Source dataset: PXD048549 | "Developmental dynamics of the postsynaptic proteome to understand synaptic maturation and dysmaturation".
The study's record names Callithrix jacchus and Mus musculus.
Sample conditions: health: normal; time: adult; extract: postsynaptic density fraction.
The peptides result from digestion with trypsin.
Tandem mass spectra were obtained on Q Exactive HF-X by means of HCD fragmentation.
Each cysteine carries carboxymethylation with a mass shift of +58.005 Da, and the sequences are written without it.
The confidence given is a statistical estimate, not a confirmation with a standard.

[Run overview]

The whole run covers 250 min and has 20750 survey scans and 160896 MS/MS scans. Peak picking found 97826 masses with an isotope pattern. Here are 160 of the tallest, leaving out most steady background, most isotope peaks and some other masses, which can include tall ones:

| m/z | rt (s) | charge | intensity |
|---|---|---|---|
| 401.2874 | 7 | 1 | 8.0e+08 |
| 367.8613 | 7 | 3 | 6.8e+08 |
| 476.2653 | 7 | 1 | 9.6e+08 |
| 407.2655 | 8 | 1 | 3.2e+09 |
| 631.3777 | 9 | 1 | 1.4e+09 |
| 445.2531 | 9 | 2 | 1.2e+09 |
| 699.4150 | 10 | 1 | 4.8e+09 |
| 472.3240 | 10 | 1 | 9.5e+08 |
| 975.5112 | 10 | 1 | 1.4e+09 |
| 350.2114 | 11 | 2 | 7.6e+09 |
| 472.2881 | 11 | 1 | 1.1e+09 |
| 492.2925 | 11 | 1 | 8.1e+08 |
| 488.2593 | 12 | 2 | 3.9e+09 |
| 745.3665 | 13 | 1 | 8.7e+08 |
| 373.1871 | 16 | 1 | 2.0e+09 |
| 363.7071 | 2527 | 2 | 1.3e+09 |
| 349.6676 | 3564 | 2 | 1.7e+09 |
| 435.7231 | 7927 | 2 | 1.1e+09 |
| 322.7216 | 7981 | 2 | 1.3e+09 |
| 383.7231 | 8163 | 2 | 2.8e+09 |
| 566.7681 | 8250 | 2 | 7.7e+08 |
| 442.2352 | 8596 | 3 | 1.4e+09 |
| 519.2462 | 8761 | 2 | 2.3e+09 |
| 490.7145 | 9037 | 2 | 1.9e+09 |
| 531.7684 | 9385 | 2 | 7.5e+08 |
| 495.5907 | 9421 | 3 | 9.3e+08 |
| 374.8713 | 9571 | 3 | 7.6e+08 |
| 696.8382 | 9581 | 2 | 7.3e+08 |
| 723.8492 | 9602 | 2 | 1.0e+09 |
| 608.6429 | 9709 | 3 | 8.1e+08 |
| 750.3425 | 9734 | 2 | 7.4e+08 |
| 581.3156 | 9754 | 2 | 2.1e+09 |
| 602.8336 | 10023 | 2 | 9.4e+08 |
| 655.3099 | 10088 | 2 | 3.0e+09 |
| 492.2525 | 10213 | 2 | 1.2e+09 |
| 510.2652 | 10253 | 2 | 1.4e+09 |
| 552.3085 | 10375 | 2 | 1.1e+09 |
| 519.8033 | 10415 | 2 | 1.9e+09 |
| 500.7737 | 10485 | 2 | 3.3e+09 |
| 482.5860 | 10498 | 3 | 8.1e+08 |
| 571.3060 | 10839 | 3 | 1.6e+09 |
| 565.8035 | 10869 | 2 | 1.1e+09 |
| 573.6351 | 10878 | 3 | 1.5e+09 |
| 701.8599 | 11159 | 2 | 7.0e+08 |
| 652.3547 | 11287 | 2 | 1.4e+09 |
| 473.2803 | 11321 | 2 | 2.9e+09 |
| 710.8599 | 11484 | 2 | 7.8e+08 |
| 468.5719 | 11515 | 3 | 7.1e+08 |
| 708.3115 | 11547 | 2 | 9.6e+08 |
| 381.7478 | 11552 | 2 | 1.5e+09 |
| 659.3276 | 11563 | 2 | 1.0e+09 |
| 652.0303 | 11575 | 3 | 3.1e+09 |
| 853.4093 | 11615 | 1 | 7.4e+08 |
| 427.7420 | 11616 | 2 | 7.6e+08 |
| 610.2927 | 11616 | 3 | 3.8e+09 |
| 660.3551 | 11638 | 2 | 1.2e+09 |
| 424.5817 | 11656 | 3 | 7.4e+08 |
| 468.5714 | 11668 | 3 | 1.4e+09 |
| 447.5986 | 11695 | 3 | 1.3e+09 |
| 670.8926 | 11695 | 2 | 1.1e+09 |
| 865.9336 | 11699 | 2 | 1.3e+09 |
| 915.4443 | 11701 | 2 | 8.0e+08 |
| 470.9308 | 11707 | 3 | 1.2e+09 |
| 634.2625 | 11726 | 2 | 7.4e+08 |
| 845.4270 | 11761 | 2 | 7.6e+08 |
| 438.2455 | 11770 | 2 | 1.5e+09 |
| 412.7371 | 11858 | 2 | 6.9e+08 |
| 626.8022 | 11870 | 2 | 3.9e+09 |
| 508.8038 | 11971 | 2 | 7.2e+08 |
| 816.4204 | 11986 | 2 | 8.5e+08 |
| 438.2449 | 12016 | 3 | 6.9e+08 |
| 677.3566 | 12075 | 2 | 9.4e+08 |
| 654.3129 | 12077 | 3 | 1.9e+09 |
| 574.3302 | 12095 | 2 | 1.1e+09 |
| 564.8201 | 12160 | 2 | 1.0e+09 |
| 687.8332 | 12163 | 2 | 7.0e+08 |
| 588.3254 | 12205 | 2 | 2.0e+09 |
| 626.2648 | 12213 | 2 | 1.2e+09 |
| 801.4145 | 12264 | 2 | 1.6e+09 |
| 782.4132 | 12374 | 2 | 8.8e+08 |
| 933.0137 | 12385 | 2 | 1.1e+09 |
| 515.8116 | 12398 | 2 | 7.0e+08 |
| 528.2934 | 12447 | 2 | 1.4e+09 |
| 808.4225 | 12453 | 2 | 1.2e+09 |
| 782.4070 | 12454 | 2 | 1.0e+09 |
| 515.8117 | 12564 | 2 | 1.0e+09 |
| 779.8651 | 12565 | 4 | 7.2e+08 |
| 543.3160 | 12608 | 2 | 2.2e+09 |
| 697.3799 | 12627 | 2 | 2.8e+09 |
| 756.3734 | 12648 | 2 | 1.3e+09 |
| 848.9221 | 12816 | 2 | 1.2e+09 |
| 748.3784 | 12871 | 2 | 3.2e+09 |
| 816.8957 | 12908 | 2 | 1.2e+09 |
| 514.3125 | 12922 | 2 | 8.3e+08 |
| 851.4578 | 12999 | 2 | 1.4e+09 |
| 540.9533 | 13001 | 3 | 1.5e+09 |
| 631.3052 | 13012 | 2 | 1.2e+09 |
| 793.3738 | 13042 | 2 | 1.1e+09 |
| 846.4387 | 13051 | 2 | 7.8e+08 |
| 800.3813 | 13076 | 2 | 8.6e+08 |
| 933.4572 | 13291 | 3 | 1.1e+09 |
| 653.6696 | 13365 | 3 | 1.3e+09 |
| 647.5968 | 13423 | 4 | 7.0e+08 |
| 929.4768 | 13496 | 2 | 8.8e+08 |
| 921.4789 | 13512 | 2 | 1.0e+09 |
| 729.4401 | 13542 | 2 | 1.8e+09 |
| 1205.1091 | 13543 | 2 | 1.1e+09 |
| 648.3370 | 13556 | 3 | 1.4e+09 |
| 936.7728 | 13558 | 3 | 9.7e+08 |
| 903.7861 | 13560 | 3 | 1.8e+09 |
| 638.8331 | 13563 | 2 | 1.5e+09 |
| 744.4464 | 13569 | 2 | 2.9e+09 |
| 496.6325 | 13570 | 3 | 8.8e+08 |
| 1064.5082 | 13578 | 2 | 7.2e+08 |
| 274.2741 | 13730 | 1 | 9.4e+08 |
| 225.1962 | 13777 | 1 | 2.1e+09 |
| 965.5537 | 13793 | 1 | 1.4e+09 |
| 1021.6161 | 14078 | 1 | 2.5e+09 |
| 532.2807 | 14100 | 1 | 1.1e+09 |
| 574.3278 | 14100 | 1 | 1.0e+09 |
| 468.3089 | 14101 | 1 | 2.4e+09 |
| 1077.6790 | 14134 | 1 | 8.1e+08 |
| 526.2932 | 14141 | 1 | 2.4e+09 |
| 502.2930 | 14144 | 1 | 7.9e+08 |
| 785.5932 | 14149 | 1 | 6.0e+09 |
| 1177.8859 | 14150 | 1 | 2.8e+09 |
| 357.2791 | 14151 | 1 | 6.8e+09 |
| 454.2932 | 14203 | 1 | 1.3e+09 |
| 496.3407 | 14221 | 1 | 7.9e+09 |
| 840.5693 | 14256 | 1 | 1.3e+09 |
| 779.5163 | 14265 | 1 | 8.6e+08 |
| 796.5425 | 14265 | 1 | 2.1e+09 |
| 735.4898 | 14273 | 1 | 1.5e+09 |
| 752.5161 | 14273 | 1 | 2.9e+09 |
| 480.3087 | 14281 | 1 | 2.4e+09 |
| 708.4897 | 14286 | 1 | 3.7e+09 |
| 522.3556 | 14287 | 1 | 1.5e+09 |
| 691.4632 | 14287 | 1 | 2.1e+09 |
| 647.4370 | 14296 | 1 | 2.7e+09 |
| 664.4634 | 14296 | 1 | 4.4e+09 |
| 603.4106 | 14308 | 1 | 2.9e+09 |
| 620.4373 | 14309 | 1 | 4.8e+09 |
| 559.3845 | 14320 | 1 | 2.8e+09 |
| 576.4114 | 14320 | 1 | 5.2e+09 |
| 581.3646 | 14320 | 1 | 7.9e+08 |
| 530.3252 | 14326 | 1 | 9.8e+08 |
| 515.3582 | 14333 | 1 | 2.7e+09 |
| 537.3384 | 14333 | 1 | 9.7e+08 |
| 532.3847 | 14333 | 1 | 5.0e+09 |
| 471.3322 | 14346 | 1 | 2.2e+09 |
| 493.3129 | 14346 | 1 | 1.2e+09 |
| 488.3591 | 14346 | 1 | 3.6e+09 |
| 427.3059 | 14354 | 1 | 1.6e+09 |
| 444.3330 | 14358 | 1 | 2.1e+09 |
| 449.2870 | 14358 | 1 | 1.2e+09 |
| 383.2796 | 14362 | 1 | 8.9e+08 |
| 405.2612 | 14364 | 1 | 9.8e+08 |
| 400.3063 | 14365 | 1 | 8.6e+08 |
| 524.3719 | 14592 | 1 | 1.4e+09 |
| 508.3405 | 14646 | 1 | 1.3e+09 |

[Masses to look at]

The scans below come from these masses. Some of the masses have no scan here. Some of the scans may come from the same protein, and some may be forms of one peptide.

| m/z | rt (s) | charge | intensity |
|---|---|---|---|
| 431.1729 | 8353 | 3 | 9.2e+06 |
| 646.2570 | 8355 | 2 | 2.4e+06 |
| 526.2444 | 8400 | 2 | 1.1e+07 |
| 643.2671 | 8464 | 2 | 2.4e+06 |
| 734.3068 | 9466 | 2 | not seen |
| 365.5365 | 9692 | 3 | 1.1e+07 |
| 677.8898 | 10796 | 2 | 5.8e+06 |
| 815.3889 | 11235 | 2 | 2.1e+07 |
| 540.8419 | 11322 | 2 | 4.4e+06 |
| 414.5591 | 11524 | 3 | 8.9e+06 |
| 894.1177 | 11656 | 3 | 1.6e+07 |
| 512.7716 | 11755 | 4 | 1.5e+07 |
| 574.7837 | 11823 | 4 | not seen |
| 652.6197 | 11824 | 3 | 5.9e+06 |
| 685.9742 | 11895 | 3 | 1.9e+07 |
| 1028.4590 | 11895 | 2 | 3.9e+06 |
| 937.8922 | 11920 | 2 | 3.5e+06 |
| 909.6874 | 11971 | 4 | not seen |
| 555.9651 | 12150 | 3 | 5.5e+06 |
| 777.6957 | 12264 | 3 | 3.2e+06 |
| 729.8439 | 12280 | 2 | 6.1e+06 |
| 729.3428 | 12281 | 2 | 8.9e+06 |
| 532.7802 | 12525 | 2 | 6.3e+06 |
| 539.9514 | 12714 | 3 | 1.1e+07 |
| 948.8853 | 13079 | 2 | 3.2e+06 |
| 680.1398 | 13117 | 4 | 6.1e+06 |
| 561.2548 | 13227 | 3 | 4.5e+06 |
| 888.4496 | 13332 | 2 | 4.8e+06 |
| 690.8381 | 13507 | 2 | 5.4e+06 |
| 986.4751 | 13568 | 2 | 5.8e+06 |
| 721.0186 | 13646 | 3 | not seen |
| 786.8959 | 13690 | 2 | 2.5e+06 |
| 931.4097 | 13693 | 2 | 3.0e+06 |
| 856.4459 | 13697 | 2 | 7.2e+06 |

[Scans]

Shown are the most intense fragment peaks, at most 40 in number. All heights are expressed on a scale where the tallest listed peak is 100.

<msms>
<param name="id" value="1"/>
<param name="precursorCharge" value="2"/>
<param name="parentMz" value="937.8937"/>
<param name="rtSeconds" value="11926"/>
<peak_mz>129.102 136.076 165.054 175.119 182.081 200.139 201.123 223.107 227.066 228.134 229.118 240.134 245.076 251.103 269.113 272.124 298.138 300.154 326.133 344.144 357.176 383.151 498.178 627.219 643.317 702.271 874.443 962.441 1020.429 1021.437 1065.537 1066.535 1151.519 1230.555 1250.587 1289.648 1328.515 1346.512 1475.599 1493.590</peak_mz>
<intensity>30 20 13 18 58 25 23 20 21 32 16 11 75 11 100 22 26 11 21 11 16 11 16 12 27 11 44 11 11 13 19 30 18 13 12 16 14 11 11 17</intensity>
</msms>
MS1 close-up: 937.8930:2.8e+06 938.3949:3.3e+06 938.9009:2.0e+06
Fragment matches: [(182.08, "y1 +Y"), (269.11, "y2 +S"), (1230.56, "y10"), (245.08, "b2 +ED"), (344.14, "b3 +V"), (1346.51, "b12"), (1493.59, "b13 +F"), (251.10, "y2-H2O"), (227.07, "b2-H2O"), (326.13, "b3-H2O"), (498.18, "b5-H2O"), (627.22, "b6-H2O"), (1328.52, "b12-H2O"), (201.12, "int. IS"), (272.12, "int. DVG"), (136.08, "Imm-Y")]
Putative IDs:
1) EDVGDEGEEEKEFISY | very high, 99%

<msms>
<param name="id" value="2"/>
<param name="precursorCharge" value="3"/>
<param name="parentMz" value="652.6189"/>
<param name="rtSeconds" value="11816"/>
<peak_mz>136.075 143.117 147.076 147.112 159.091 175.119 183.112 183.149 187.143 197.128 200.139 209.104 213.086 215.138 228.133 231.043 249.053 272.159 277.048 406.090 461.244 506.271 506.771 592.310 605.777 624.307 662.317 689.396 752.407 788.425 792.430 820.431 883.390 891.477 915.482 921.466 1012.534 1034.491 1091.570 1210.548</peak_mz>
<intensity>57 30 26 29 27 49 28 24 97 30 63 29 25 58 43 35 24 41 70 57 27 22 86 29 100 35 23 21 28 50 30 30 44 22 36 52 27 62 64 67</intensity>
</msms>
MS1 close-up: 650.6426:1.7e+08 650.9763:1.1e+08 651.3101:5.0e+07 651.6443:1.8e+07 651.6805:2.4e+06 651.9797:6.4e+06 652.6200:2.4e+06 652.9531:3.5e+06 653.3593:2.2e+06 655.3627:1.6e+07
Fragment matches: [(175.12, "y1 +R"), (461.24, "y4 +GTQ"), (624.31, "y5 +Y"), (752.41, "y6 +K"), (1210.55, "y10"), (605.78, "y10(2+)"), (662.32, "y11(2+) +L"), (277.05, "b2 +CD"), (406.09, "b3 +E"), (249.05, "a2"), (136.08, "Imm-Y")]
Putative IDs:
1) CDEINLPDMDKYGTQR | very high, 99%

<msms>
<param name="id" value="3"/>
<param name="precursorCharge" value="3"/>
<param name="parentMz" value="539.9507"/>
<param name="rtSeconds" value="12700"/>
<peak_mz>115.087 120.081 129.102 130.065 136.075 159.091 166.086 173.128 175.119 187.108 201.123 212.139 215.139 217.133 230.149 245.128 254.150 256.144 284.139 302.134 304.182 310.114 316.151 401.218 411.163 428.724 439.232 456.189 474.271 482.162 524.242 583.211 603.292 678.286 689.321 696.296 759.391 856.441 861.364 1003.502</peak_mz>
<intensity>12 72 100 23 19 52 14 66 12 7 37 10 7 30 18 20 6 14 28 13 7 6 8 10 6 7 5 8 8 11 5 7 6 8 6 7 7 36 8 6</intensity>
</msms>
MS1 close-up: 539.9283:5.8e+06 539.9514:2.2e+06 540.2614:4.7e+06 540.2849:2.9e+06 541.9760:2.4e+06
Fragment matches: [(175.12, "y1 +R"), (759.39, "y6"), (856.44, "y7 +P"), (428.72, "y7(2+)"), (1003.50, "y8 +F"), (201.12, "b2 +SL"), (173.13, "a2"), (254.15, "int. PGV"), (302.13, "int. SDV"), (316.15, "int. LSD"), (401.22, "int. VFPG"), (120.08, "Imm-F"), (136.08, "Imm-Y")]
Putative IDs:
1) SLLSDVFPGVQYHR | high, 90%

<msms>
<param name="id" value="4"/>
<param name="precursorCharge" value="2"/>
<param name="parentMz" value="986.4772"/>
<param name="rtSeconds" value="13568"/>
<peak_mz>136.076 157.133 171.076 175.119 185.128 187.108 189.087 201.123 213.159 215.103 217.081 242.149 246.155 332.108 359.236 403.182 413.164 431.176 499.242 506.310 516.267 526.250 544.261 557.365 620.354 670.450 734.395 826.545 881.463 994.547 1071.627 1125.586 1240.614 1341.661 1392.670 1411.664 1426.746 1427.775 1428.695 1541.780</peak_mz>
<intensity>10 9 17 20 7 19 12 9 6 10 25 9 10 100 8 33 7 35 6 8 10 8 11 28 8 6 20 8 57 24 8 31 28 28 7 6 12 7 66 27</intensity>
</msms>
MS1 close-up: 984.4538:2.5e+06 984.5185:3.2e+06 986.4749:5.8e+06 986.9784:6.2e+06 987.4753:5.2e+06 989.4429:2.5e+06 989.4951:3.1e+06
Fragment matches: [(175.12, "y1 +R"), (246.16, "y2 +A"), (359.24, "y3 +L"), (506.31, "y4 +F"), (620.35, "y5 +N"), (734.40, "y6 +N"), (881.46, "y7 +F"), (994.55, "y8 +I"), (1125.59, "y9 +M"), (1240.61, "y10 +D"), (1341.66, "y11 +T"), (1428.70, "y12 +S"), (1541.78, "y13 +L"), (217.08, "b2 +SE"), (332.11, "b3 +D"), (431.18, "b4 +V"), (544.26, "b5 +L"), (1411.66, "y12-NH3"), (413.16, "b4-H2O"), (526.25, "b5-H2O"), (189.09, "a2"), (403.18, "a4"), (516.27, "a5"), (157.13, "int. LA-CO"), (185.13, "int. LA"), (187.11, "int. DV-CO"), (201.12, "int. LS"), (213.16, "int. VL"), (215.10, "int. DV")]
Putative IDs:
1) SEDVLSTDMIFNNFLAR | very high, 99%

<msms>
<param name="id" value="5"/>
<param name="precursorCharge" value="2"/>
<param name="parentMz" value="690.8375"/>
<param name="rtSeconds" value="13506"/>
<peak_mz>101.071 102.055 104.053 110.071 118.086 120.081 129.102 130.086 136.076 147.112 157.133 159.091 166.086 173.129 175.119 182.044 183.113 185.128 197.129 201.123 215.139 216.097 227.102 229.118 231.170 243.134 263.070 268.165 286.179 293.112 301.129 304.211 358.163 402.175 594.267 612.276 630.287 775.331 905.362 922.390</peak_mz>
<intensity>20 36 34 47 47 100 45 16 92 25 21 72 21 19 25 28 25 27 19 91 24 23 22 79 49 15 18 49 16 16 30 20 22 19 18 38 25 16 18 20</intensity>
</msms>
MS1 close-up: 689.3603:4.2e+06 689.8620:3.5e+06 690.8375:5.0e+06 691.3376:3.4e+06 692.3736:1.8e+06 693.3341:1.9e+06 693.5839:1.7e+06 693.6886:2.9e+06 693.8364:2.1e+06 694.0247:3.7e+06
Fragment matches: [(118.09, "y1 +V"), (231.17, "y2 +L"), (229.12, "b2 +EV"), (630.29, "b5 +WNT"), (922.39, "b7 +YE"), (612.28, "b5-H2O"), (905.36, "b7-NH3"), (102.06, "a1"), (201.12, "a2"), (215.14, "int. EL-CO"), (216.10, "int. NT"), (243.13, "int. EL"), (293.11, "int. YE"), (301.13, "int. WN"), (358.16, "int. ELD"), (402.18, "int. WNT"), (136.08, "Imm-Y"), (159.09, "Imm-W")]
Putative IDs:
1) EVWNTYELDLV | very high, 99%

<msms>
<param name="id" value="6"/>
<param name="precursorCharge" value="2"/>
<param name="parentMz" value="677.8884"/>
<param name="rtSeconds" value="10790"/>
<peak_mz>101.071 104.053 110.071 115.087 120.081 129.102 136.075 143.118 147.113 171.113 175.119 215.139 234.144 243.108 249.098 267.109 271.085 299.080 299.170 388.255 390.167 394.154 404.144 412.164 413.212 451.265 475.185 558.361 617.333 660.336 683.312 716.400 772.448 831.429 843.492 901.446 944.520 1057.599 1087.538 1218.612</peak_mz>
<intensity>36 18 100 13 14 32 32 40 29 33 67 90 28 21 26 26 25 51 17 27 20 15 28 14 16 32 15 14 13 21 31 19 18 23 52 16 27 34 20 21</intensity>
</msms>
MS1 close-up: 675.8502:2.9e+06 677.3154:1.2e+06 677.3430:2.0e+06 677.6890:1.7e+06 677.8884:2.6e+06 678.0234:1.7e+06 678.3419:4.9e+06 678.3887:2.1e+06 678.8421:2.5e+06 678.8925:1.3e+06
Fragment matches: [(147.11, "y1 +K"), (388.26, "y3 +LQ"), (558.36, "y5 +AV"), (772.45, "y7 +DV"), (843.49, "y8 +A"), (171.11, "b2 +AV"), (299.17, "b3 +Q"), (413.21, "b4 +N"), (129.10, "y1-H2O"), (143.12, "a2"), (101.07, "Imm-Q")]
Putative IDs:
1) AVQNVADVAVLQK | very high, 99%

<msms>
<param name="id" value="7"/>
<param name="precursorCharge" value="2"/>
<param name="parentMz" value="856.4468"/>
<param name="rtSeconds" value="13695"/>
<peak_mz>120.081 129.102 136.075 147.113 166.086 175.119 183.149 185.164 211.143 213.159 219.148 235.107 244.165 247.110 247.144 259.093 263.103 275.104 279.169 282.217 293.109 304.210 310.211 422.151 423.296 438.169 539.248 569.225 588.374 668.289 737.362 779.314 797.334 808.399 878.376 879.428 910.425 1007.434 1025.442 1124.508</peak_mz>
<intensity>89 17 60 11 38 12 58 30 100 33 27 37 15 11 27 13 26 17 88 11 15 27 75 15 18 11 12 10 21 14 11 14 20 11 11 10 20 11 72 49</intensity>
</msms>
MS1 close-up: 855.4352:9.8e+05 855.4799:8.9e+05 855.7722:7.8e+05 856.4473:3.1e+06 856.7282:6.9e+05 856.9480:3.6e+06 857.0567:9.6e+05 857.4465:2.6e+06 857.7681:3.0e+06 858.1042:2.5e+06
Fragment matches: [(166.09, "y1 +F"), (279.17, "y2 +L"), (588.37, "y5 +PLV"), (247.14, "b2 +VF"), (539.25, "b4 +YE"), (668.29, "b5 +E"), (797.33, "b6 +E"), (910.43, "b7 +L"), (1025.44, "b8 +D"), (1124.51, "b9 +V"), (779.31, "b6-H2O"), (1007.43, "b8-H2O"), (219.15, "a2"), (183.15, "int. PL-CO"), (185.16, "int. LV-CO"), (211.14, "int. PL"), (213.16, "int. LV"), (259.09, "int. EE"), (310.21, "int. VPL"), (422.15, "int. YEE"), (423.30, "int. PLVL"), (569.23, "int. FYEE"), (120.08, "Imm-F"), (136.08, "Imm-Y")]
Putative IDs:
1) VFYEEELDVPLVLF | very high, 99%

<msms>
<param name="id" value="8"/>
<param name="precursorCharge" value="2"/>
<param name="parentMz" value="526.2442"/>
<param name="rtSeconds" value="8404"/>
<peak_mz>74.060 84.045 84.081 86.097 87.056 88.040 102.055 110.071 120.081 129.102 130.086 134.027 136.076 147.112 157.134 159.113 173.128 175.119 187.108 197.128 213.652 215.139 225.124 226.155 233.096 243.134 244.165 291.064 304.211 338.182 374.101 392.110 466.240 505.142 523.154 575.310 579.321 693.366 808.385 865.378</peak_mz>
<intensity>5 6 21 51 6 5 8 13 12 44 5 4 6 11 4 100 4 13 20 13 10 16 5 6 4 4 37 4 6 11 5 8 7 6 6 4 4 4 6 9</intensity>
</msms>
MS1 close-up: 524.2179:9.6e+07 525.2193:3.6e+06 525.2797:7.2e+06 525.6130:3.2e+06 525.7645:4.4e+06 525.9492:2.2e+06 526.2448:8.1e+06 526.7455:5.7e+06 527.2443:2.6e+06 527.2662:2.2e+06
Fragment matches: [(147.11, "y1 +K"), (244.17, "y2 +P"), (865.38, "y7"), (187.11, "b2 +SV"), (129.10, "y1-H2O"), (130.09, "y1-NH3"), (226.16, "y2-H2O"), (159.11, "a2"), (374.10, "int. CET-H2O"), (392.11, "int. CET"), (523.15, "int. CETM"), (74.06, "Imm-T"), (84.05, "Imm-E-H2O"), (84.08, "Imm-K-NH3"), (102.06, "Imm-E")]
Putative IDs:
1) SVCETMVPK | low, 45%

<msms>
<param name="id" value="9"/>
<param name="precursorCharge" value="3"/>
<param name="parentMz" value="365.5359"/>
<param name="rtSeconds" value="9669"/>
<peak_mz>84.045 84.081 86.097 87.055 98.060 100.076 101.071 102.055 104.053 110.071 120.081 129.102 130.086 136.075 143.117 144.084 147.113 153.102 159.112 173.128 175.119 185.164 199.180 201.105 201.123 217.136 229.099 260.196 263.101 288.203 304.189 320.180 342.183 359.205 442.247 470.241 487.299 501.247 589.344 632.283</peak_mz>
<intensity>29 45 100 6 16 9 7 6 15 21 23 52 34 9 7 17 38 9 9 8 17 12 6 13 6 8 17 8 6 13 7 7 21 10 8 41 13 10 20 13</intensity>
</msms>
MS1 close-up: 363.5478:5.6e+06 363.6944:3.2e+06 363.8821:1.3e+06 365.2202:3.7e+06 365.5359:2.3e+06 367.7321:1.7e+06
Fragment matches: [(175.12, "y1 +R"), (288.20, "y2 +L"), (320.18, "y5(2+) +DHV"), (87.06, "a1"), (84.05, "Imm-E-H2O"), (86.10, "Imm-L/I"), (102.06, "Imm-E"), (110.07, "Imm-H")]
Putative IDs:
1) NEVLDHVLR | very low, 30%

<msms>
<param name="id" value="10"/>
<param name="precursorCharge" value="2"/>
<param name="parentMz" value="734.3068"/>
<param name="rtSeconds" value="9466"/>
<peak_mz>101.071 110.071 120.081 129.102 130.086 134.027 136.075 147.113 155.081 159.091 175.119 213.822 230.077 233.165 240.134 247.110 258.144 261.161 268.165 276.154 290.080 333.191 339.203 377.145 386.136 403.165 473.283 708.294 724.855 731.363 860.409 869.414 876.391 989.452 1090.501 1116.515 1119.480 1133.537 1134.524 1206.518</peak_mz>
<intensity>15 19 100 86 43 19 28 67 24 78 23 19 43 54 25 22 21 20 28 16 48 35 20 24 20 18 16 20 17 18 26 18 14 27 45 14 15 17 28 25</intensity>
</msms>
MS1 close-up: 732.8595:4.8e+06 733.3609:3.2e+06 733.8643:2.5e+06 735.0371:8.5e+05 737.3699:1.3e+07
Fragment matches: [(708.29, "y6"), (247.11, "a2"), (101.07, "Imm-Q"), (110.07, "Imm-H"), (136.08, "Imm-Y")]
Putative IDs:
1) LCDEQLSSQSHY | low, 60%

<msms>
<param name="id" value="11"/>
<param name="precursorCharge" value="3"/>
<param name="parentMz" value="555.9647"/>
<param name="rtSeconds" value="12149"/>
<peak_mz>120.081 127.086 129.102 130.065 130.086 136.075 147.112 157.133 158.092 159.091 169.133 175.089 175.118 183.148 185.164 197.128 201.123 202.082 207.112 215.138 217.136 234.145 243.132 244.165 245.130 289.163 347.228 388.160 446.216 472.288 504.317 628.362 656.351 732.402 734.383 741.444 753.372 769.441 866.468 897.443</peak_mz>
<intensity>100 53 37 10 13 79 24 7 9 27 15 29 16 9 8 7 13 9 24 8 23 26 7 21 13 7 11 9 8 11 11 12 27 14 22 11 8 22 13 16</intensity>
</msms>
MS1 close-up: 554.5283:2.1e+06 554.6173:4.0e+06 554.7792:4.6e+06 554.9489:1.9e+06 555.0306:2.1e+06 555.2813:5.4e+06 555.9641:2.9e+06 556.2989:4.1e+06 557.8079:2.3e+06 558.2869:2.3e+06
Fragment matches: [(147.11, "y1 +K"), (234.15, "y2 +S"), (347.23, "y3 +L"), (734.38, "y6 +SNW"), (897.44, "y7 +Y"), (732.40, "y12(2+)"), (446.22, "b4"), (656.35, "b6 +PI"), (769.44, "b7 +L"), (129.10, "y1-H2O"), (130.09, "y1-NH3"), (175.09, "a2"), (628.36, "a6"), (741.44, "a7"), (201.12, "int. LS"), (202.08, "int. SN"), (388.16, "int. SNW"), (136.08, "Imm-Y"), (159.09, "Imm-W")]
Putative IDs:
1) AMSRPILYSNWLSK | very high, 99%

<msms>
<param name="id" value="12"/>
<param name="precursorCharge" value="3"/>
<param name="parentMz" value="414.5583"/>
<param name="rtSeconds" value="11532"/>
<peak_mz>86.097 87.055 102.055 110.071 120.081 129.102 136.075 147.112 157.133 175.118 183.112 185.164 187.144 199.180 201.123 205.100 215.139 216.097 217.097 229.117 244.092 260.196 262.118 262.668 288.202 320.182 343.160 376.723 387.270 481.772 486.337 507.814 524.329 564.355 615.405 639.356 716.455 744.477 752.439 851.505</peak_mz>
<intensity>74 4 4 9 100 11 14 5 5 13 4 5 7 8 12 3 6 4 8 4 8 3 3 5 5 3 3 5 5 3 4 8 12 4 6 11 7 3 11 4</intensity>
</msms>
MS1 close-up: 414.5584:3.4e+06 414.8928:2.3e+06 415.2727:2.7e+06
Fragment matches: [(175.12, "y1 +R"), (288.20, "y2 +L"), (387.27, "y3 +V"), (524.33, "y4 +H"), (262.67, "y4(2+)"), (639.36, "y5 +D"), (320.18, "y5(2+)"), (752.44, "y6 +L"), (376.72, "y6(2+)"), (851.51, "y7 +V"), (262.12, "b2 +FN"), (481.77, "y8-H2O(2+)"), (201.12, "int. EV-CO"), (216.10, "int. NE-CO"), (229.12, "int. EV"), (244.09, "int. NE"), (343.16, "int. NEV"), (86.10, "Imm-L/I"), (87.06, "Imm-N"), (102.06, "Imm-E"), (110.07, "Imm-H"), (120.08, "Imm-F")]
Putative IDs:
1) FNEVLDHVLR | very high, 99%

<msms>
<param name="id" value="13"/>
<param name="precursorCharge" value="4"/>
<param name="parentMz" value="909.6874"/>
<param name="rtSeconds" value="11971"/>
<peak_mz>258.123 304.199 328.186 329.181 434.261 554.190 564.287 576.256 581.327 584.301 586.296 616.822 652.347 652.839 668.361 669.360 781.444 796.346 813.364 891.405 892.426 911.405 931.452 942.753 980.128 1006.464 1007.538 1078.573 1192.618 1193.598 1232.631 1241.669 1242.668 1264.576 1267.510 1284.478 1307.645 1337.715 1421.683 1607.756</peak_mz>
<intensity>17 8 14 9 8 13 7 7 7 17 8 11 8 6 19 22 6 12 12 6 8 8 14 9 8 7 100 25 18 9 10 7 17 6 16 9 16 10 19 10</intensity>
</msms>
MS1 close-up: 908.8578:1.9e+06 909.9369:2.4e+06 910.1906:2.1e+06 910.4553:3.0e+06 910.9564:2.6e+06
Fragment matches: [(584.30, "y6"), (1232.63, "y12"), (616.82, "y12(2+)"), (652.35, "y13(2+) +A"), (891.41, "y17(2+)"), (258.12, "b2 +AW"), (586.30, "b5 +TQV"), (329.18, "int. TQV")]
Putative IDs:
1) AWTQVLLGQAEDKAEVDM(ox)DTDAPQASHKPGGEPK | low, 60%

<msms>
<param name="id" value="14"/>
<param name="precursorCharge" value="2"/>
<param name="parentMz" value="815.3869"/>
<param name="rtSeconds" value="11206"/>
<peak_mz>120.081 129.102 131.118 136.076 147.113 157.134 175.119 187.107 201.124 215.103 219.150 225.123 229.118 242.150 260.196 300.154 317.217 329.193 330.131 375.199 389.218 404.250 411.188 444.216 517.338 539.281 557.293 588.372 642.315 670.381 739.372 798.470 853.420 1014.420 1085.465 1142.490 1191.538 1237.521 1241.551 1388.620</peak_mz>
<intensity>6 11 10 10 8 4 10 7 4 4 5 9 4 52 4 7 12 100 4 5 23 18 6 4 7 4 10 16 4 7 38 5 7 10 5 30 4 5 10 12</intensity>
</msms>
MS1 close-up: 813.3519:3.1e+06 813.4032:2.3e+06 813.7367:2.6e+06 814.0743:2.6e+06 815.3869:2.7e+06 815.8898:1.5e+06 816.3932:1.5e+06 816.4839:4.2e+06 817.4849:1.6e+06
Fragment matches: [(175.12, "y1 +R"), (329.19, "y3 +PG"), (444.22, "y4 +D"), (642.32, "y6 +PT"), (739.37, "y7 +P"), (853.42, "y8 +N"), (1014.42, "y9 +C"), (1085.47, "y10 +A"), (1142.49, "y11 +G"), (1241.55, "y12 +V"), (1388.62, "y13 +F"), (242.15, "b2 +IQ"), (389.22, "b3 +F"), (225.12, "b2-NH3"), (375.20, "int. QFV"), (411.19, "int. PPTD"), (120.08, "Imm-F")]
Putative IDs:
1) IQFVGACNPPTDPGR | very high, 99%

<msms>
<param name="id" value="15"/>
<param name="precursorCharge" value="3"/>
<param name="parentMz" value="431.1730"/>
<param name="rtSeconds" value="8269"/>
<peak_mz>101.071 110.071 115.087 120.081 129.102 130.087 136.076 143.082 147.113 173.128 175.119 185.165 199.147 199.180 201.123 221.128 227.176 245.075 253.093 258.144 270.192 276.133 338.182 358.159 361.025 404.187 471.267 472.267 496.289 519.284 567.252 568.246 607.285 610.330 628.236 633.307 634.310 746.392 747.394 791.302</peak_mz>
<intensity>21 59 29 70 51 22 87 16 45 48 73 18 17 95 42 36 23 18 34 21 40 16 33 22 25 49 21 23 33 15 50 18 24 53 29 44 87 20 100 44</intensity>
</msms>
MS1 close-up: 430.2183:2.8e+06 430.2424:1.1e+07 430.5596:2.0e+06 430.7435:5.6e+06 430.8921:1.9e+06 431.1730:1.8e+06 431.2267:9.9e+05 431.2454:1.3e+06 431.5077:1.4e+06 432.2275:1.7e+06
Fragment matches: [(175.12, "y1 +R"), (338.18, "y2 +Y"), (628.24, "y4 +CE"), (791.30, "y5 +Y"), (221.13, "a2"), (110.07, "Imm-H"), (120.08, "Imm-F"), (136.08, "Imm-Y")]
Putative IDs:
1) TFDHYCEYR | very high, 99%

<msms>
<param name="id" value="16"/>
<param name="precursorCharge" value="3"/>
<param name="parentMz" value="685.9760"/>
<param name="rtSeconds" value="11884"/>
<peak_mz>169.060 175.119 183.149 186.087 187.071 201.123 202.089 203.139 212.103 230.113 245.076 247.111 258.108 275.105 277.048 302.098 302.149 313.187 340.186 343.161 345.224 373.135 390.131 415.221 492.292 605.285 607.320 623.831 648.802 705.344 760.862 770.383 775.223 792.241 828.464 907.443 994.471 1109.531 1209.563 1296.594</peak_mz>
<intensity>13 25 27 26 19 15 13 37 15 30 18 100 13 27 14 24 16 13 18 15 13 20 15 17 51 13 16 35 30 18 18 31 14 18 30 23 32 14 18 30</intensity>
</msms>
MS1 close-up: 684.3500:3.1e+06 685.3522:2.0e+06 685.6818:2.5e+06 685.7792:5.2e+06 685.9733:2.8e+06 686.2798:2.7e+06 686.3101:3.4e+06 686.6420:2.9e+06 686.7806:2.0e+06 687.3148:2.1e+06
Fragment matches: [(175.12, "y1 +R"), (345.22, "y3 +GL"), (492.29, "y4 +F"), (607.32, "y5 +D"), (770.38, "y6 +Y"), (907.44, "y7 +H"), (994.47, "y8 +S"), (1209.56, "y10 +SQ"), (605.29, "y10(2+)"), (1296.59, "y11 +S"), (648.80, "y11(2+)"), (705.34, "y12(2+) +L"), (275.11, "b2 +LC"), (390.13, "b3 +D"), (760.86, "y13-NH3(2+)"), (247.11, "a2"), (201.12, "int. LS"), (230.11, "int. EQ-CO"), (245.08, "int. DE"), (258.11, "int. EQ"), (277.05, "int. CD"), (373.14, "int. DEQ")]
Putative IDs:
1) LCDEQLSSQSHYDFGLR | very high, 99%

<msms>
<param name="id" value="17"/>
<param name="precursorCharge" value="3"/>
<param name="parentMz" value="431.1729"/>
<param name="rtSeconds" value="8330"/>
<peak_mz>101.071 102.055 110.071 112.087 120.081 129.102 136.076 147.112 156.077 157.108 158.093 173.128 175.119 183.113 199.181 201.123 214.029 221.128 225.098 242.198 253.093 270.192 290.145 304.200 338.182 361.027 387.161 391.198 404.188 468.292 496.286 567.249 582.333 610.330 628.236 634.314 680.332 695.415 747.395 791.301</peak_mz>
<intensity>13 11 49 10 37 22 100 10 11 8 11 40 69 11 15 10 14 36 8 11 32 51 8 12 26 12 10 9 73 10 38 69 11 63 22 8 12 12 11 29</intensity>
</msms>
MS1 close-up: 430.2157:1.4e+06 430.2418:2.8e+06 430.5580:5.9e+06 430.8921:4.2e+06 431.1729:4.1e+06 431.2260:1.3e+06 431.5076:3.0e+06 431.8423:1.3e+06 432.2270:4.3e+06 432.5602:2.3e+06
The same precursor as scan 15. Shared peaks include scan 15's y1, y2, y4 and y5.
Fragment matches: [(175.12, "y1 +R"), (338.18, "y2 +Y"), (628.24, "y4 +CE"), (791.30, "y5 +Y"), (157.11, "y1-H2O"), (158.09, "y1-NH3"), (221.13, "a2"), (102.06, "Imm-E"), (110.07, "Imm-H"), (112.09, "Imm-R-NH3"), (120.08, "Imm-F"), (136.08, "Imm-Y")]
Putative IDs:
1) TFDHYCEYR | very high, 99%

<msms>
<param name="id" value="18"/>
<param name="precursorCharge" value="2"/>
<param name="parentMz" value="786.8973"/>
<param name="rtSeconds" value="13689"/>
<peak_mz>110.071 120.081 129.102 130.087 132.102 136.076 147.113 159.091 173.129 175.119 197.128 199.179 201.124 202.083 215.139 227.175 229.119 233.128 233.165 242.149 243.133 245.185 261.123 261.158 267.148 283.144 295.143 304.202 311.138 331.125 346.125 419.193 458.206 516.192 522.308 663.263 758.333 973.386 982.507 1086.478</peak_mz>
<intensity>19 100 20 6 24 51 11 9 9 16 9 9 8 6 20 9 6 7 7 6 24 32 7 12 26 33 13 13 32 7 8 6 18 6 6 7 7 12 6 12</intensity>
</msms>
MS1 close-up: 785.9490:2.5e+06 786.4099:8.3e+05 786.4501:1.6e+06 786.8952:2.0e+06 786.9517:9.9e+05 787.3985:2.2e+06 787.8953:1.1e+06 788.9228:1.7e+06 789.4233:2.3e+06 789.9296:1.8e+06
Fragment matches: [(132.10, "y1 +I"), (245.19, "y2 +I"), (311.14, "b2 +FY"), (458.21, "b3 +F"), (973.39, "b8"), (1086.48, "b9 +L"), (227.18, "y2-H2O"), (283.14, "a2"), (201.12, "int. DL-CO"), (215.14, "int. LE-CO"), (229.12, "int. DL"), (243.13, "int. LE"), (419.19, "int. FVGD"), (120.08, "Imm-F"), (136.08, "Imm-Y")]
Putative IDs:
1) FYFVGDEDLLEII | very high, 99%

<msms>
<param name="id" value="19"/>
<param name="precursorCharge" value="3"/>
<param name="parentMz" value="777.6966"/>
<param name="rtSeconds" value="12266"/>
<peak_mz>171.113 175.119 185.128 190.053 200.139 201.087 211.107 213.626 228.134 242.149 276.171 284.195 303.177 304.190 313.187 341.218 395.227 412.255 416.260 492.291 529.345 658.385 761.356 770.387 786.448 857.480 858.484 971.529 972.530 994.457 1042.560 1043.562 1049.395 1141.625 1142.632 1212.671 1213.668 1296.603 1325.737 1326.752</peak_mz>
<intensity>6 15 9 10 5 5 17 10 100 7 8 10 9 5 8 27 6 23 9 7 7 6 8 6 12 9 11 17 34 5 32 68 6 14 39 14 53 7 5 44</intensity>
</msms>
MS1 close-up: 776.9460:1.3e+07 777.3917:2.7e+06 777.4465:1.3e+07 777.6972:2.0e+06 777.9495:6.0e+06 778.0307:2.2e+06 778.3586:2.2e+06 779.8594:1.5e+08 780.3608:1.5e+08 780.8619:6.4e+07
Against scan 16, the neutral mass is about 275.16 Da heavier. Shared peaks include that scan's y1, y4, y6, y8 and y11.
Fragment matches: [(175.12, "y1 +R"), (492.29, "y4 +FGL"), (770.39, "y6 +YD"), (994.46, "y8 +SH"), (1296.60, "y11 +SSQ"), (276.17, "b2 +FK")]
Putative IDs:
1) FKLCDEQLSSQSHYDFGLR | high, 85%

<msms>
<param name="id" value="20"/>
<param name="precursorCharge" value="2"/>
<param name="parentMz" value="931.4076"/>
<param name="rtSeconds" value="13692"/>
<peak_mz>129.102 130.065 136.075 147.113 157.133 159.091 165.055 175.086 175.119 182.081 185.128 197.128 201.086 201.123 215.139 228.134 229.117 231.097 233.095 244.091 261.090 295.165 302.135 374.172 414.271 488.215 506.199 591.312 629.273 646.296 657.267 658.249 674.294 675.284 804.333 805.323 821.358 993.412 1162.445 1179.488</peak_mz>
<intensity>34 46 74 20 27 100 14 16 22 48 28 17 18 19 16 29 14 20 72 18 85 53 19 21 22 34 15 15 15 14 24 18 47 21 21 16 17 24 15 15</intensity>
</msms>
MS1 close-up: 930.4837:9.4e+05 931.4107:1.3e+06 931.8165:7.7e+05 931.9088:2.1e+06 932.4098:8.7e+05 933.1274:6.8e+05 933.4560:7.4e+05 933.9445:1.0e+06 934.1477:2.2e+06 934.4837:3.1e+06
Fragment matches: [(182.08, "y1 +Y"), (295.17, "y2 +L"), (261.09, "b2 +CV"), (374.17, "b3 +L"), (488.22, "b4 +N"), (674.29, "b5 +W"), (821.36, "b6 +F"), (993.41, "b8 +GD"), (1179.49, "b9 +W"), (657.27, "b5-NH3"), (804.33, "b6-NH3"), (233.10, "a2"), (646.30, "a5"), (157.13, "int. AL-CO"), (185.13, "int. AL"), (201.09, "int. EA"), (228.13, "int. LN"), (231.10, "int. TE"), (302.14, "int. TEA"), (506.20, "int. WFGD"), (136.08, "Imm-Y"), (159.09, "Imm-W")]
Putative IDs:
1) CVLNWFGDWSTEALY | very high, 99%

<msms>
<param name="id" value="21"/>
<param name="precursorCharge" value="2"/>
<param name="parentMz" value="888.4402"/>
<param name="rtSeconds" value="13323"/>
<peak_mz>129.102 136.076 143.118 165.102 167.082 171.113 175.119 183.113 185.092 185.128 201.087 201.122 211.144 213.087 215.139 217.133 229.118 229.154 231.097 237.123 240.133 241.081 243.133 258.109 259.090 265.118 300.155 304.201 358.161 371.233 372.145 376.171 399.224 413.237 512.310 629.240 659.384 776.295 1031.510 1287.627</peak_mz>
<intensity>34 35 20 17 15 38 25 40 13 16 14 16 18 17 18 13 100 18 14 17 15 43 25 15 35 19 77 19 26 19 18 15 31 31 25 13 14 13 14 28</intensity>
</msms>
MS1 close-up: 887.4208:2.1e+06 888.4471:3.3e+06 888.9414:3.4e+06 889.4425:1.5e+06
Fragment matches: [(376.17, "y3 +EEV"), (171.11, "b2 +VA"), (300.16, "b3 +E"), (399.22, "b4 +V"), (512.31, "b5 +L"), (659.38, "b6 +F"), (1031.51, "b10"), (1287.63, "b13 +ANA"), (229.12, "y2-H2O"), (358.16, "y3-H2O"), (143.12, "a2"), (371.23, "a4"), (258.11, "int. DAA")]
Putative IDs:
1) VAEVLFDAADANAIEEV | very high, 99%

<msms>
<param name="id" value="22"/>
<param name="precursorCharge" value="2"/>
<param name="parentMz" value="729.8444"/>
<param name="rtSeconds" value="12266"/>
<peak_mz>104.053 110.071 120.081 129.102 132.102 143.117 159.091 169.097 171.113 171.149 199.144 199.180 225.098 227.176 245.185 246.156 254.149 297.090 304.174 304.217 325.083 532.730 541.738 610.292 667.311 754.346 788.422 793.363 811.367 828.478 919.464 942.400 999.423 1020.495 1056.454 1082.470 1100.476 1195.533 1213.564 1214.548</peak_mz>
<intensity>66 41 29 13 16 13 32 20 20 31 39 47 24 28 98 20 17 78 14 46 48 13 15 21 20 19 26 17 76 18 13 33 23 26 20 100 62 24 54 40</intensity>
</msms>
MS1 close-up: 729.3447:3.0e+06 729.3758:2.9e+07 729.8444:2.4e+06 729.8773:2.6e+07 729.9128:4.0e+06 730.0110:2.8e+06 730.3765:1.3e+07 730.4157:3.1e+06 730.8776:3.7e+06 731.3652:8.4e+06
Fragment matches: [(246.16, "y2 +AR"), (788.42, "y7"), (919.46, "y8 +M"), (1020.50, "y9 +T"), (325.08, "b2 +CY"), (297.09, "a2"), (104.05, "Imm-M")]
Putative IDs:
1) CYLTMTQALEAR at M+1 | moderate, 80%

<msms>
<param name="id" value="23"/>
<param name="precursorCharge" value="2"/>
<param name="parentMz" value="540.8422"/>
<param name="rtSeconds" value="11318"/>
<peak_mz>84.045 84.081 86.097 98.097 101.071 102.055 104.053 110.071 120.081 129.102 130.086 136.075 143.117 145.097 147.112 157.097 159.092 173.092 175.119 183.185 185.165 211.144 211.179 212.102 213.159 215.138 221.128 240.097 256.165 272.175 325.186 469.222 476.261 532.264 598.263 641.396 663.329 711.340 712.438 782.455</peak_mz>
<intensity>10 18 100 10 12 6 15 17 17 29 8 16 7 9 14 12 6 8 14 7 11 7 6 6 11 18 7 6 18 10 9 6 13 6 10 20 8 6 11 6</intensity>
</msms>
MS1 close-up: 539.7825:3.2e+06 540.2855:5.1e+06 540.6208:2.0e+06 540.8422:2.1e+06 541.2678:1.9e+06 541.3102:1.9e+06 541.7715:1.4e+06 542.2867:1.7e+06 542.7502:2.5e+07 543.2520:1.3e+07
Fragment matches: [(147.11, "y1 +K"), (641.40, "y6"), (712.44, "y7 +A"), (157.10, "b2 +GV"), (256.17, "b3 +V"), (130.09, "y1-NH3"), (129.10, "a2"), (325.19, "int. PVQ"), (84.05, "Imm-Q-NH3"), (84.08, "Imm-K-NH3"), (86.10, "Imm-L/I"), (101.07, "Imm-Q")]
Putative IDs:
1) GVVLAPVQLGK | very high, 99%

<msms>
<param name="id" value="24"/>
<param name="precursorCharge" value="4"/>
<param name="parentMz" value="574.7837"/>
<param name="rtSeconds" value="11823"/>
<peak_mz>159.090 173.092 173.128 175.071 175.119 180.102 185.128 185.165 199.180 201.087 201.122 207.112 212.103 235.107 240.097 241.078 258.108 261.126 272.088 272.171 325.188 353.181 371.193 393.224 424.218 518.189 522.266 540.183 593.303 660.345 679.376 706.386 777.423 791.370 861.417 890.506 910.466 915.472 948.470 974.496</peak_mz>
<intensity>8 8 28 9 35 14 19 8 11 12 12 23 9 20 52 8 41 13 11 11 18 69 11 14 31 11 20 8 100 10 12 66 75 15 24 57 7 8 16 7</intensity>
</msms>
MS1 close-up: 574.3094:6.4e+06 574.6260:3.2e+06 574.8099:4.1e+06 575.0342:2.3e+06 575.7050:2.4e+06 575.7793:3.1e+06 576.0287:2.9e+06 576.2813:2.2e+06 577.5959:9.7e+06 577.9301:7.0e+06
Fragment matches: none made
Putative IDs: no peptide assigned

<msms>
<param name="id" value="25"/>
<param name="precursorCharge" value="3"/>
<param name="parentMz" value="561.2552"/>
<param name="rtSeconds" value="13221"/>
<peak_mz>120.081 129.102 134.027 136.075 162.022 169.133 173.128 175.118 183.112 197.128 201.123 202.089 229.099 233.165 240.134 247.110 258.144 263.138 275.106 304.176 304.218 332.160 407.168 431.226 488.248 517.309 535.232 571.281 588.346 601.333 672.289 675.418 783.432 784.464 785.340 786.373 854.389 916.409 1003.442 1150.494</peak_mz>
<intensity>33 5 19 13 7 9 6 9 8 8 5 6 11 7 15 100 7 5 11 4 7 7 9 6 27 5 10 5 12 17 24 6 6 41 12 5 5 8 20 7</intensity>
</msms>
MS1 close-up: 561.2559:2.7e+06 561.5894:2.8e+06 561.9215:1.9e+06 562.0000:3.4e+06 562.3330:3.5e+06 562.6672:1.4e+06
Fragment matches: [(175.12, "y1 +R"), (407.17, "y3 +AC"), (535.23, "y4 +Q"), (672.29, "y5 +H"), (916.41, "y7 +ML"), (1003.44, "y8 +S"), (1150.49, "y9 +F"), (275.11, "b2 +CL"), (134.03, "a1"), (247.11, "a2"), (173.13, "int. SL-CO"), (183.11, "int. SL-H2O"), (201.12, "int. SL"), (240.13, "int. LGS-H2O"), (258.14, "int. LGS"), (332.16, "int. SML"), (120.08, "Imm-F")]
Putative IDs:
1) CLGSLFSMLHQACR | very high, 99%

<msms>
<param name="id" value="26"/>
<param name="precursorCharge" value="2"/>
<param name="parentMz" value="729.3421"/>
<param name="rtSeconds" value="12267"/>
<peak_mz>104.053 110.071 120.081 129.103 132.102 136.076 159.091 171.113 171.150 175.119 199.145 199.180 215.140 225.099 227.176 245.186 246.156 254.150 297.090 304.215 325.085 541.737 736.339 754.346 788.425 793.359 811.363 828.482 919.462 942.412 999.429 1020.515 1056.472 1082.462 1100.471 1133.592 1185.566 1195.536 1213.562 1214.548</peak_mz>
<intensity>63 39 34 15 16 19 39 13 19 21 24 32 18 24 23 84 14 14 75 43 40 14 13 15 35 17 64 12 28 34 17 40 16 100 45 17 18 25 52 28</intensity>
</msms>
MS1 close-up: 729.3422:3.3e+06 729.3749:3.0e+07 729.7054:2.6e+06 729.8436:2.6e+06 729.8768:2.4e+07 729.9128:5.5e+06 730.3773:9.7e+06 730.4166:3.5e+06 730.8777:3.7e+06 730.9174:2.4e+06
Fragment matches: [(175.12, "y1 +R"), (246.16, "y2 +A"), (788.43, "y7"), (919.46, "y8 +M"), (1020.52, "y9 +T"), (1133.59, "y10 +L"), (325.09, "b2 +CY"), (297.09, "a2"), (104.05, "Imm-M"), (136.08, "Imm-Y")]
Putative IDs:
1) CYLTMTQALEAR | very high, 99%

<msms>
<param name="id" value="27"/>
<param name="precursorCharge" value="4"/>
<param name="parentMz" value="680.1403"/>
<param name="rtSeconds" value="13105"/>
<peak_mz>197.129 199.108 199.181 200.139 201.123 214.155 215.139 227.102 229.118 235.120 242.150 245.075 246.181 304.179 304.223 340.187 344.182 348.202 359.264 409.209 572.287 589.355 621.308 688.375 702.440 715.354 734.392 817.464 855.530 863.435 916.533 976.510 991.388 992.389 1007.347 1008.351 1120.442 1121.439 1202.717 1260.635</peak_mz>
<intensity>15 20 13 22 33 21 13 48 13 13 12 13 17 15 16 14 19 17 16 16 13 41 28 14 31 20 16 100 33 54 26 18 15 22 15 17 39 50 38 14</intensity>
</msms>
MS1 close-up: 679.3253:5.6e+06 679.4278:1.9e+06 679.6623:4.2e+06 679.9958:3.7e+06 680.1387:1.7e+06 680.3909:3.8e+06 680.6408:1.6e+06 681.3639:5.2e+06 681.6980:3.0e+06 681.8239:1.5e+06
Fragment matches: [(855.53, "y8"), (1202.72, "y11 +PIH"), (621.31, "b5"), (734.39, "b6 +I"), (863.44, "b7 +E"), (976.51, "b8 +I"), (200.14, "y2-H2O"), (201.12, "y2-NH3"), (340.19, "int. EIP"), (348.20, "int. PIH")]
Putative IDs:
1) HLQQNIEIPEISLPIHPIITNVAK | high, 90%

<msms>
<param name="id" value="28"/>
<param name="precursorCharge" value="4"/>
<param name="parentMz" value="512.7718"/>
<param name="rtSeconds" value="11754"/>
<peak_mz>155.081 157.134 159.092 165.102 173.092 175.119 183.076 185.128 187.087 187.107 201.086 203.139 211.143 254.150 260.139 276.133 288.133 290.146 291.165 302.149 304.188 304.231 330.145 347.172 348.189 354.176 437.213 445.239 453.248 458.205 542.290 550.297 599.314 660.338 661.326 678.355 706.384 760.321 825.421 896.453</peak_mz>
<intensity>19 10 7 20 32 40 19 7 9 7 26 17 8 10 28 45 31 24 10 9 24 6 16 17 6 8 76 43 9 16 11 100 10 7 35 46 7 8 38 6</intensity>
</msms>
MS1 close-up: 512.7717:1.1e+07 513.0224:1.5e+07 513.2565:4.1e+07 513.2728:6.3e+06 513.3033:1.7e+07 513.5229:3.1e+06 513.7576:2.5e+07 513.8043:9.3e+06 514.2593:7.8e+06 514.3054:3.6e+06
Fragment matches: [(291.17, "y3 +SGK"), (348.19, "y4 +G"), (445.24, "y5 +P"), (542.29, "y6 +P"), (599.31, "y7 +G"), (760.32, "y8 +C"), (437.21, "y9(2+) +L"), (288.13, "b2 +TW"), (187.11, "y2-NH3"), (260.14, "a2"), (159.09, "Imm-W")]
Putative IDs:
1) TWLAEHKPLVLCGPPGSGK | high, 90%

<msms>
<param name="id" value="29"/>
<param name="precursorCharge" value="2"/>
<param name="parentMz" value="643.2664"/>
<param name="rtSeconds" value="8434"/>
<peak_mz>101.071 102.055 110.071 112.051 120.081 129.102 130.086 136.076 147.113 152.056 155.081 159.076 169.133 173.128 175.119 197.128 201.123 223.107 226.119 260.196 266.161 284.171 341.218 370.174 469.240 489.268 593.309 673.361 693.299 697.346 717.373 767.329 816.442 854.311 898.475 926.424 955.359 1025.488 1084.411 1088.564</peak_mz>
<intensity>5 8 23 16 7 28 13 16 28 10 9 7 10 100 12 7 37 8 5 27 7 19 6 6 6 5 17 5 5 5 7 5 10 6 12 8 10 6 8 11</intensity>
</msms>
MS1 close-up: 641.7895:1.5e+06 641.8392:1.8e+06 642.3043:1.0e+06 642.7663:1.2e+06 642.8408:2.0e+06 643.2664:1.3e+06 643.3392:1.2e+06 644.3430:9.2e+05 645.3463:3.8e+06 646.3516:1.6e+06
Fragment matches: [(147.11, "y1 +K"), (284.17, "y2 +H"), (693.30, "y5 +MYD"), (854.31, "y6 +C"), (955.36, "y7 +T"), (1084.41, "y8 +E"), (201.12, "b2 +SL"), (129.10, "y1-H2O"), (130.09, "y1-NH3"), (266.16, "y2-H2O"), (173.13, "a2"), (102.06, "Imm-E"), (110.07, "Imm-H"), (136.08, "Imm-Y")]
Putative IDs:
1) SLETCMYDHK at M+1 | very high, 99%

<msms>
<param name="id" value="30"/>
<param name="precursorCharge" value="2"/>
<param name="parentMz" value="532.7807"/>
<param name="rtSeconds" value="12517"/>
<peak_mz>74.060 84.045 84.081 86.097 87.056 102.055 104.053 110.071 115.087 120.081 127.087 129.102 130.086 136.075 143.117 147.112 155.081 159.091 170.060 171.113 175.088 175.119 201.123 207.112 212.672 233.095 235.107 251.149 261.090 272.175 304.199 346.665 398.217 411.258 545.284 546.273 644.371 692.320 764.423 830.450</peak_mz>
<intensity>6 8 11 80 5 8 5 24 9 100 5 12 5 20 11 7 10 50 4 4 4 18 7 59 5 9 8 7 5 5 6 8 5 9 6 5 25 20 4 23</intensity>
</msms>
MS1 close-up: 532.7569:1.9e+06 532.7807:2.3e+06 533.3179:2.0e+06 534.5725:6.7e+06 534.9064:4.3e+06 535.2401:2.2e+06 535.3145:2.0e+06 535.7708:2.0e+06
Fragment matches: [(175.12, "y1 +R"), (644.37, "y5"), (830.45, "y6 +W"), (235.11, "b2 +SF"), (207.11, "a2"), (84.05, "Imm-E-H2O"), (86.10, "Imm-L/I"), (87.06, "Imm-N"), (102.06, "Imm-E"), (120.08, "Imm-F"), (159.09, "Imm-W")]
Putative IDs:
1) SFWLNLER | very low, 30%

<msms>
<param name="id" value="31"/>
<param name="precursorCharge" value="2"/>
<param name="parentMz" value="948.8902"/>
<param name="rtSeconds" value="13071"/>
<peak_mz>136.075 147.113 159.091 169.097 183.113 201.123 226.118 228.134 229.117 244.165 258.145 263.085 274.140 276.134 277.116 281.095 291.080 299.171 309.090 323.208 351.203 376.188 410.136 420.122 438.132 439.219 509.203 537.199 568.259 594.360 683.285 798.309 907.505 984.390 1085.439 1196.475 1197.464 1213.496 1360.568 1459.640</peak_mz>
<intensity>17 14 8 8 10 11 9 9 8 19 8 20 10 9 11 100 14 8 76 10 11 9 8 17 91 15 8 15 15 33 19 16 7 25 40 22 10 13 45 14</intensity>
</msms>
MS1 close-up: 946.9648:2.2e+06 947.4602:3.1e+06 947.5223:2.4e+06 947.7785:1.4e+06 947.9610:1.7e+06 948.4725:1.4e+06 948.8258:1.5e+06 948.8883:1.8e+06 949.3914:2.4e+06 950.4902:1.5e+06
Fragment matches: [(147.11, "y1 +K"), (439.22, "y3 +YE"), (568.26, "y4 +E"), (683.29, "y5 +D"), (798.31, "y6 +D"), (984.39, "y7 +W"), (1085.44, "y8 +T"), (1213.50, "y9 +Q"), (1360.57, "y10 +F"), (1459.64, "y11 +V"), (309.09, "b2 +CF"), (438.13, "b3 +E"), (537.20, "b4 +V"), (258.15, "y2-H2O"), (291.08, "b2-H2O"), (420.12, "b3-H2O"), (1196.48, "b9-H2O"), (1197.46, "b9-NH3"), (281.10, "a2"), (410.14, "a3"), (509.20, "a4"), (201.12, "int. EV-CO"), (229.12, "int. EV"), (276.13, "int. FQ"), (277.12, "int. FE"), (376.19, "int. FEV"), (136.08, "Imm-Y"), (159.09, "Imm-W")]
Putative IDs:
1) CFEVFQTWDDEYEK | very high, 99%

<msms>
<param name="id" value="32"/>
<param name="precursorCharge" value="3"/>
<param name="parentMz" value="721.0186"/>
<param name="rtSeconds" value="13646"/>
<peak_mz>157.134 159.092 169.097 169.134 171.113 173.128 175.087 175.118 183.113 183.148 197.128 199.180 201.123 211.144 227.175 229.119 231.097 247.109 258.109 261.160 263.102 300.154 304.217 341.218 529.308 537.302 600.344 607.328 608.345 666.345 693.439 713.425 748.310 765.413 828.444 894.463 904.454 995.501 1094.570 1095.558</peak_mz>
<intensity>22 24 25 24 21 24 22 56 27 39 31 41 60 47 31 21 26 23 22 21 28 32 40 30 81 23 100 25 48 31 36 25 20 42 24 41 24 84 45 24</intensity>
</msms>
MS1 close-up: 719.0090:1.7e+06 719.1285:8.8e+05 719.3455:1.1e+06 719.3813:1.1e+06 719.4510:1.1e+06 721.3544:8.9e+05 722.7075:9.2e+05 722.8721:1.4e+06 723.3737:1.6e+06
Fragment matches: [(537.30, "y4"), (666.35, "y5 +E"), (765.41, "y6 +V"), (894.46, "y7 +E"), (995.50, "y8 +T"), (1094.57, "y9 +V"), (748.31, "b7-H2O"), (231.10, "a2")]
Putative IDs:
1) EESYSAVMGIVTEVEQYVK | high, 90%

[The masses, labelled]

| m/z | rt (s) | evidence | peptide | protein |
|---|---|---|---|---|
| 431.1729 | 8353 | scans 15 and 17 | TFDHYCEYR | DYNC1H1 |
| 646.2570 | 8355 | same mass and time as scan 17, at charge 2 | TFDHYCEYR | DYNC1H1 |
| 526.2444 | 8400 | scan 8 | SVCETMVPK (only a guess) | DYNC1H1, if the peptide is right |
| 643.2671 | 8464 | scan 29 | SLETCMYDHK at M+1 | DYNC1H1 |
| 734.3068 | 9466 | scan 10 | LCDEQLSSQSHY (uncertain) | DYNC1H1, if the peptide is right |
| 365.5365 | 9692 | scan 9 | NEVLDHVLR (only a guess) | DYNC1H1, if the peptide is right |
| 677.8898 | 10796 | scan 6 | AVQNVADVAVLQK | DYNC1H1 |
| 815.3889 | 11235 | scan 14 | IQFVGACNPPTDPGR | DYNC1H1 |
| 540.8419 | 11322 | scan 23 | GVVLAPVQLGK | DYNC1H1 |
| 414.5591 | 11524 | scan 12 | FNEVLDHVLR | DYNC1H1 |
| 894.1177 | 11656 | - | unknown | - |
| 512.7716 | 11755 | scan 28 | TWLAEHKPLVLCGPPGSGK | DYNC1H1 |
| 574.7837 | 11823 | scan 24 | unknown | - |
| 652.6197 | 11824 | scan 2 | CDEINLPDMDKYGTQR | DYNC1H1 |
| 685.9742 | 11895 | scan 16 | LCDEQLSSQSHYDFGLR | DYNC1H1 |
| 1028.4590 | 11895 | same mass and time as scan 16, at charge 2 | LCDEQLSSQSHYDFGLR | DYNC1H1 |
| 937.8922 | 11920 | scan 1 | EDVGDEGEEEKEFISY | DYNC1H1 |
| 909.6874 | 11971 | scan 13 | AWTQVLLGQAEDKAEVDM(ox)DTDAPQASHKPGGEPK (uncertain) | DYNC1H1, if the peptide is right |
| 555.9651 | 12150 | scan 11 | AMSRPILYSNWLSK | DYNC1H1 |
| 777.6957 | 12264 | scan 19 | FKLCDEQLSSQSHYDFGLR | DYNC1H1 |
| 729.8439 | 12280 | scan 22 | CYLTMTQALEAR at M+1 (uncertain) | DYNC1H1, if the peptide is right |
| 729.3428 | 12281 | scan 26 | CYLTMTQALEAR | DYNC1H1 |
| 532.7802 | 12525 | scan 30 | SFWLNLER (only a guess) | DYNC1H1, if the peptide is right |
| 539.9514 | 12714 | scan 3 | SLLSDVFPGVQYHR | DYNC1H1 |
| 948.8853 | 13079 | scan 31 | CFEVFQTWDDEYEK | DYNC1H1 |
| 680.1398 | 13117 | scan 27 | HLQQNIEIPEISLPIHPIITNVAK | DYNC1H1 |
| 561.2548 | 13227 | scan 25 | CLGSLFSMLHQACR | DYNC1H1 |
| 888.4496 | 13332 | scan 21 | VAEVLFDAADANAIEEV | DYNC1H1 |
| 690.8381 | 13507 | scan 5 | EVWNTYELDLV | DYNC1H1 |
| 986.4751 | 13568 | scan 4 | SEDVLSTDMIFNNFLAR | DYNC1H1 |
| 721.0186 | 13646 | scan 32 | EESYSAVMGIVTEVEQYVK | DYNC1H1 |
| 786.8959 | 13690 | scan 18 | FYFVGDEDLLEII | DYNC1H1 |
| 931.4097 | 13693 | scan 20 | CVLNWFGDWSTEALY | DYNC1H1 |
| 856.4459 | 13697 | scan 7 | VFYEEELDVPLVLF | DYNC1H1 |

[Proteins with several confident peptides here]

- Scans 1, 2, 3, 4, 5, 6, 7, 11, 12, 14, 15, 16, 17, 18, 19, 20, 21, 23, 25, 26, 27, 28, 29, 31 and 32: 24 peptides of Cytoplasmic dynein 1 heavy chain 1 (DYNC1H1, U3E2G7). These scans cover residues 20-32, 86-101, 195-218, 416-429, 507-523, 863-872, 1034-1052, 1468-1478, 1629-1641, 1888-1899, 2073-2091, 2159-2172, 2365-2381, 2454-2467, 2583-2601, 2634-2642, 2647-2657, 2663-2678, 2706-2720, 2866-2879, 2899-2921 and 3089-3103 of its 4646 residues. Scans 8, 9, 10, 13, 22 and 30 may belong here too.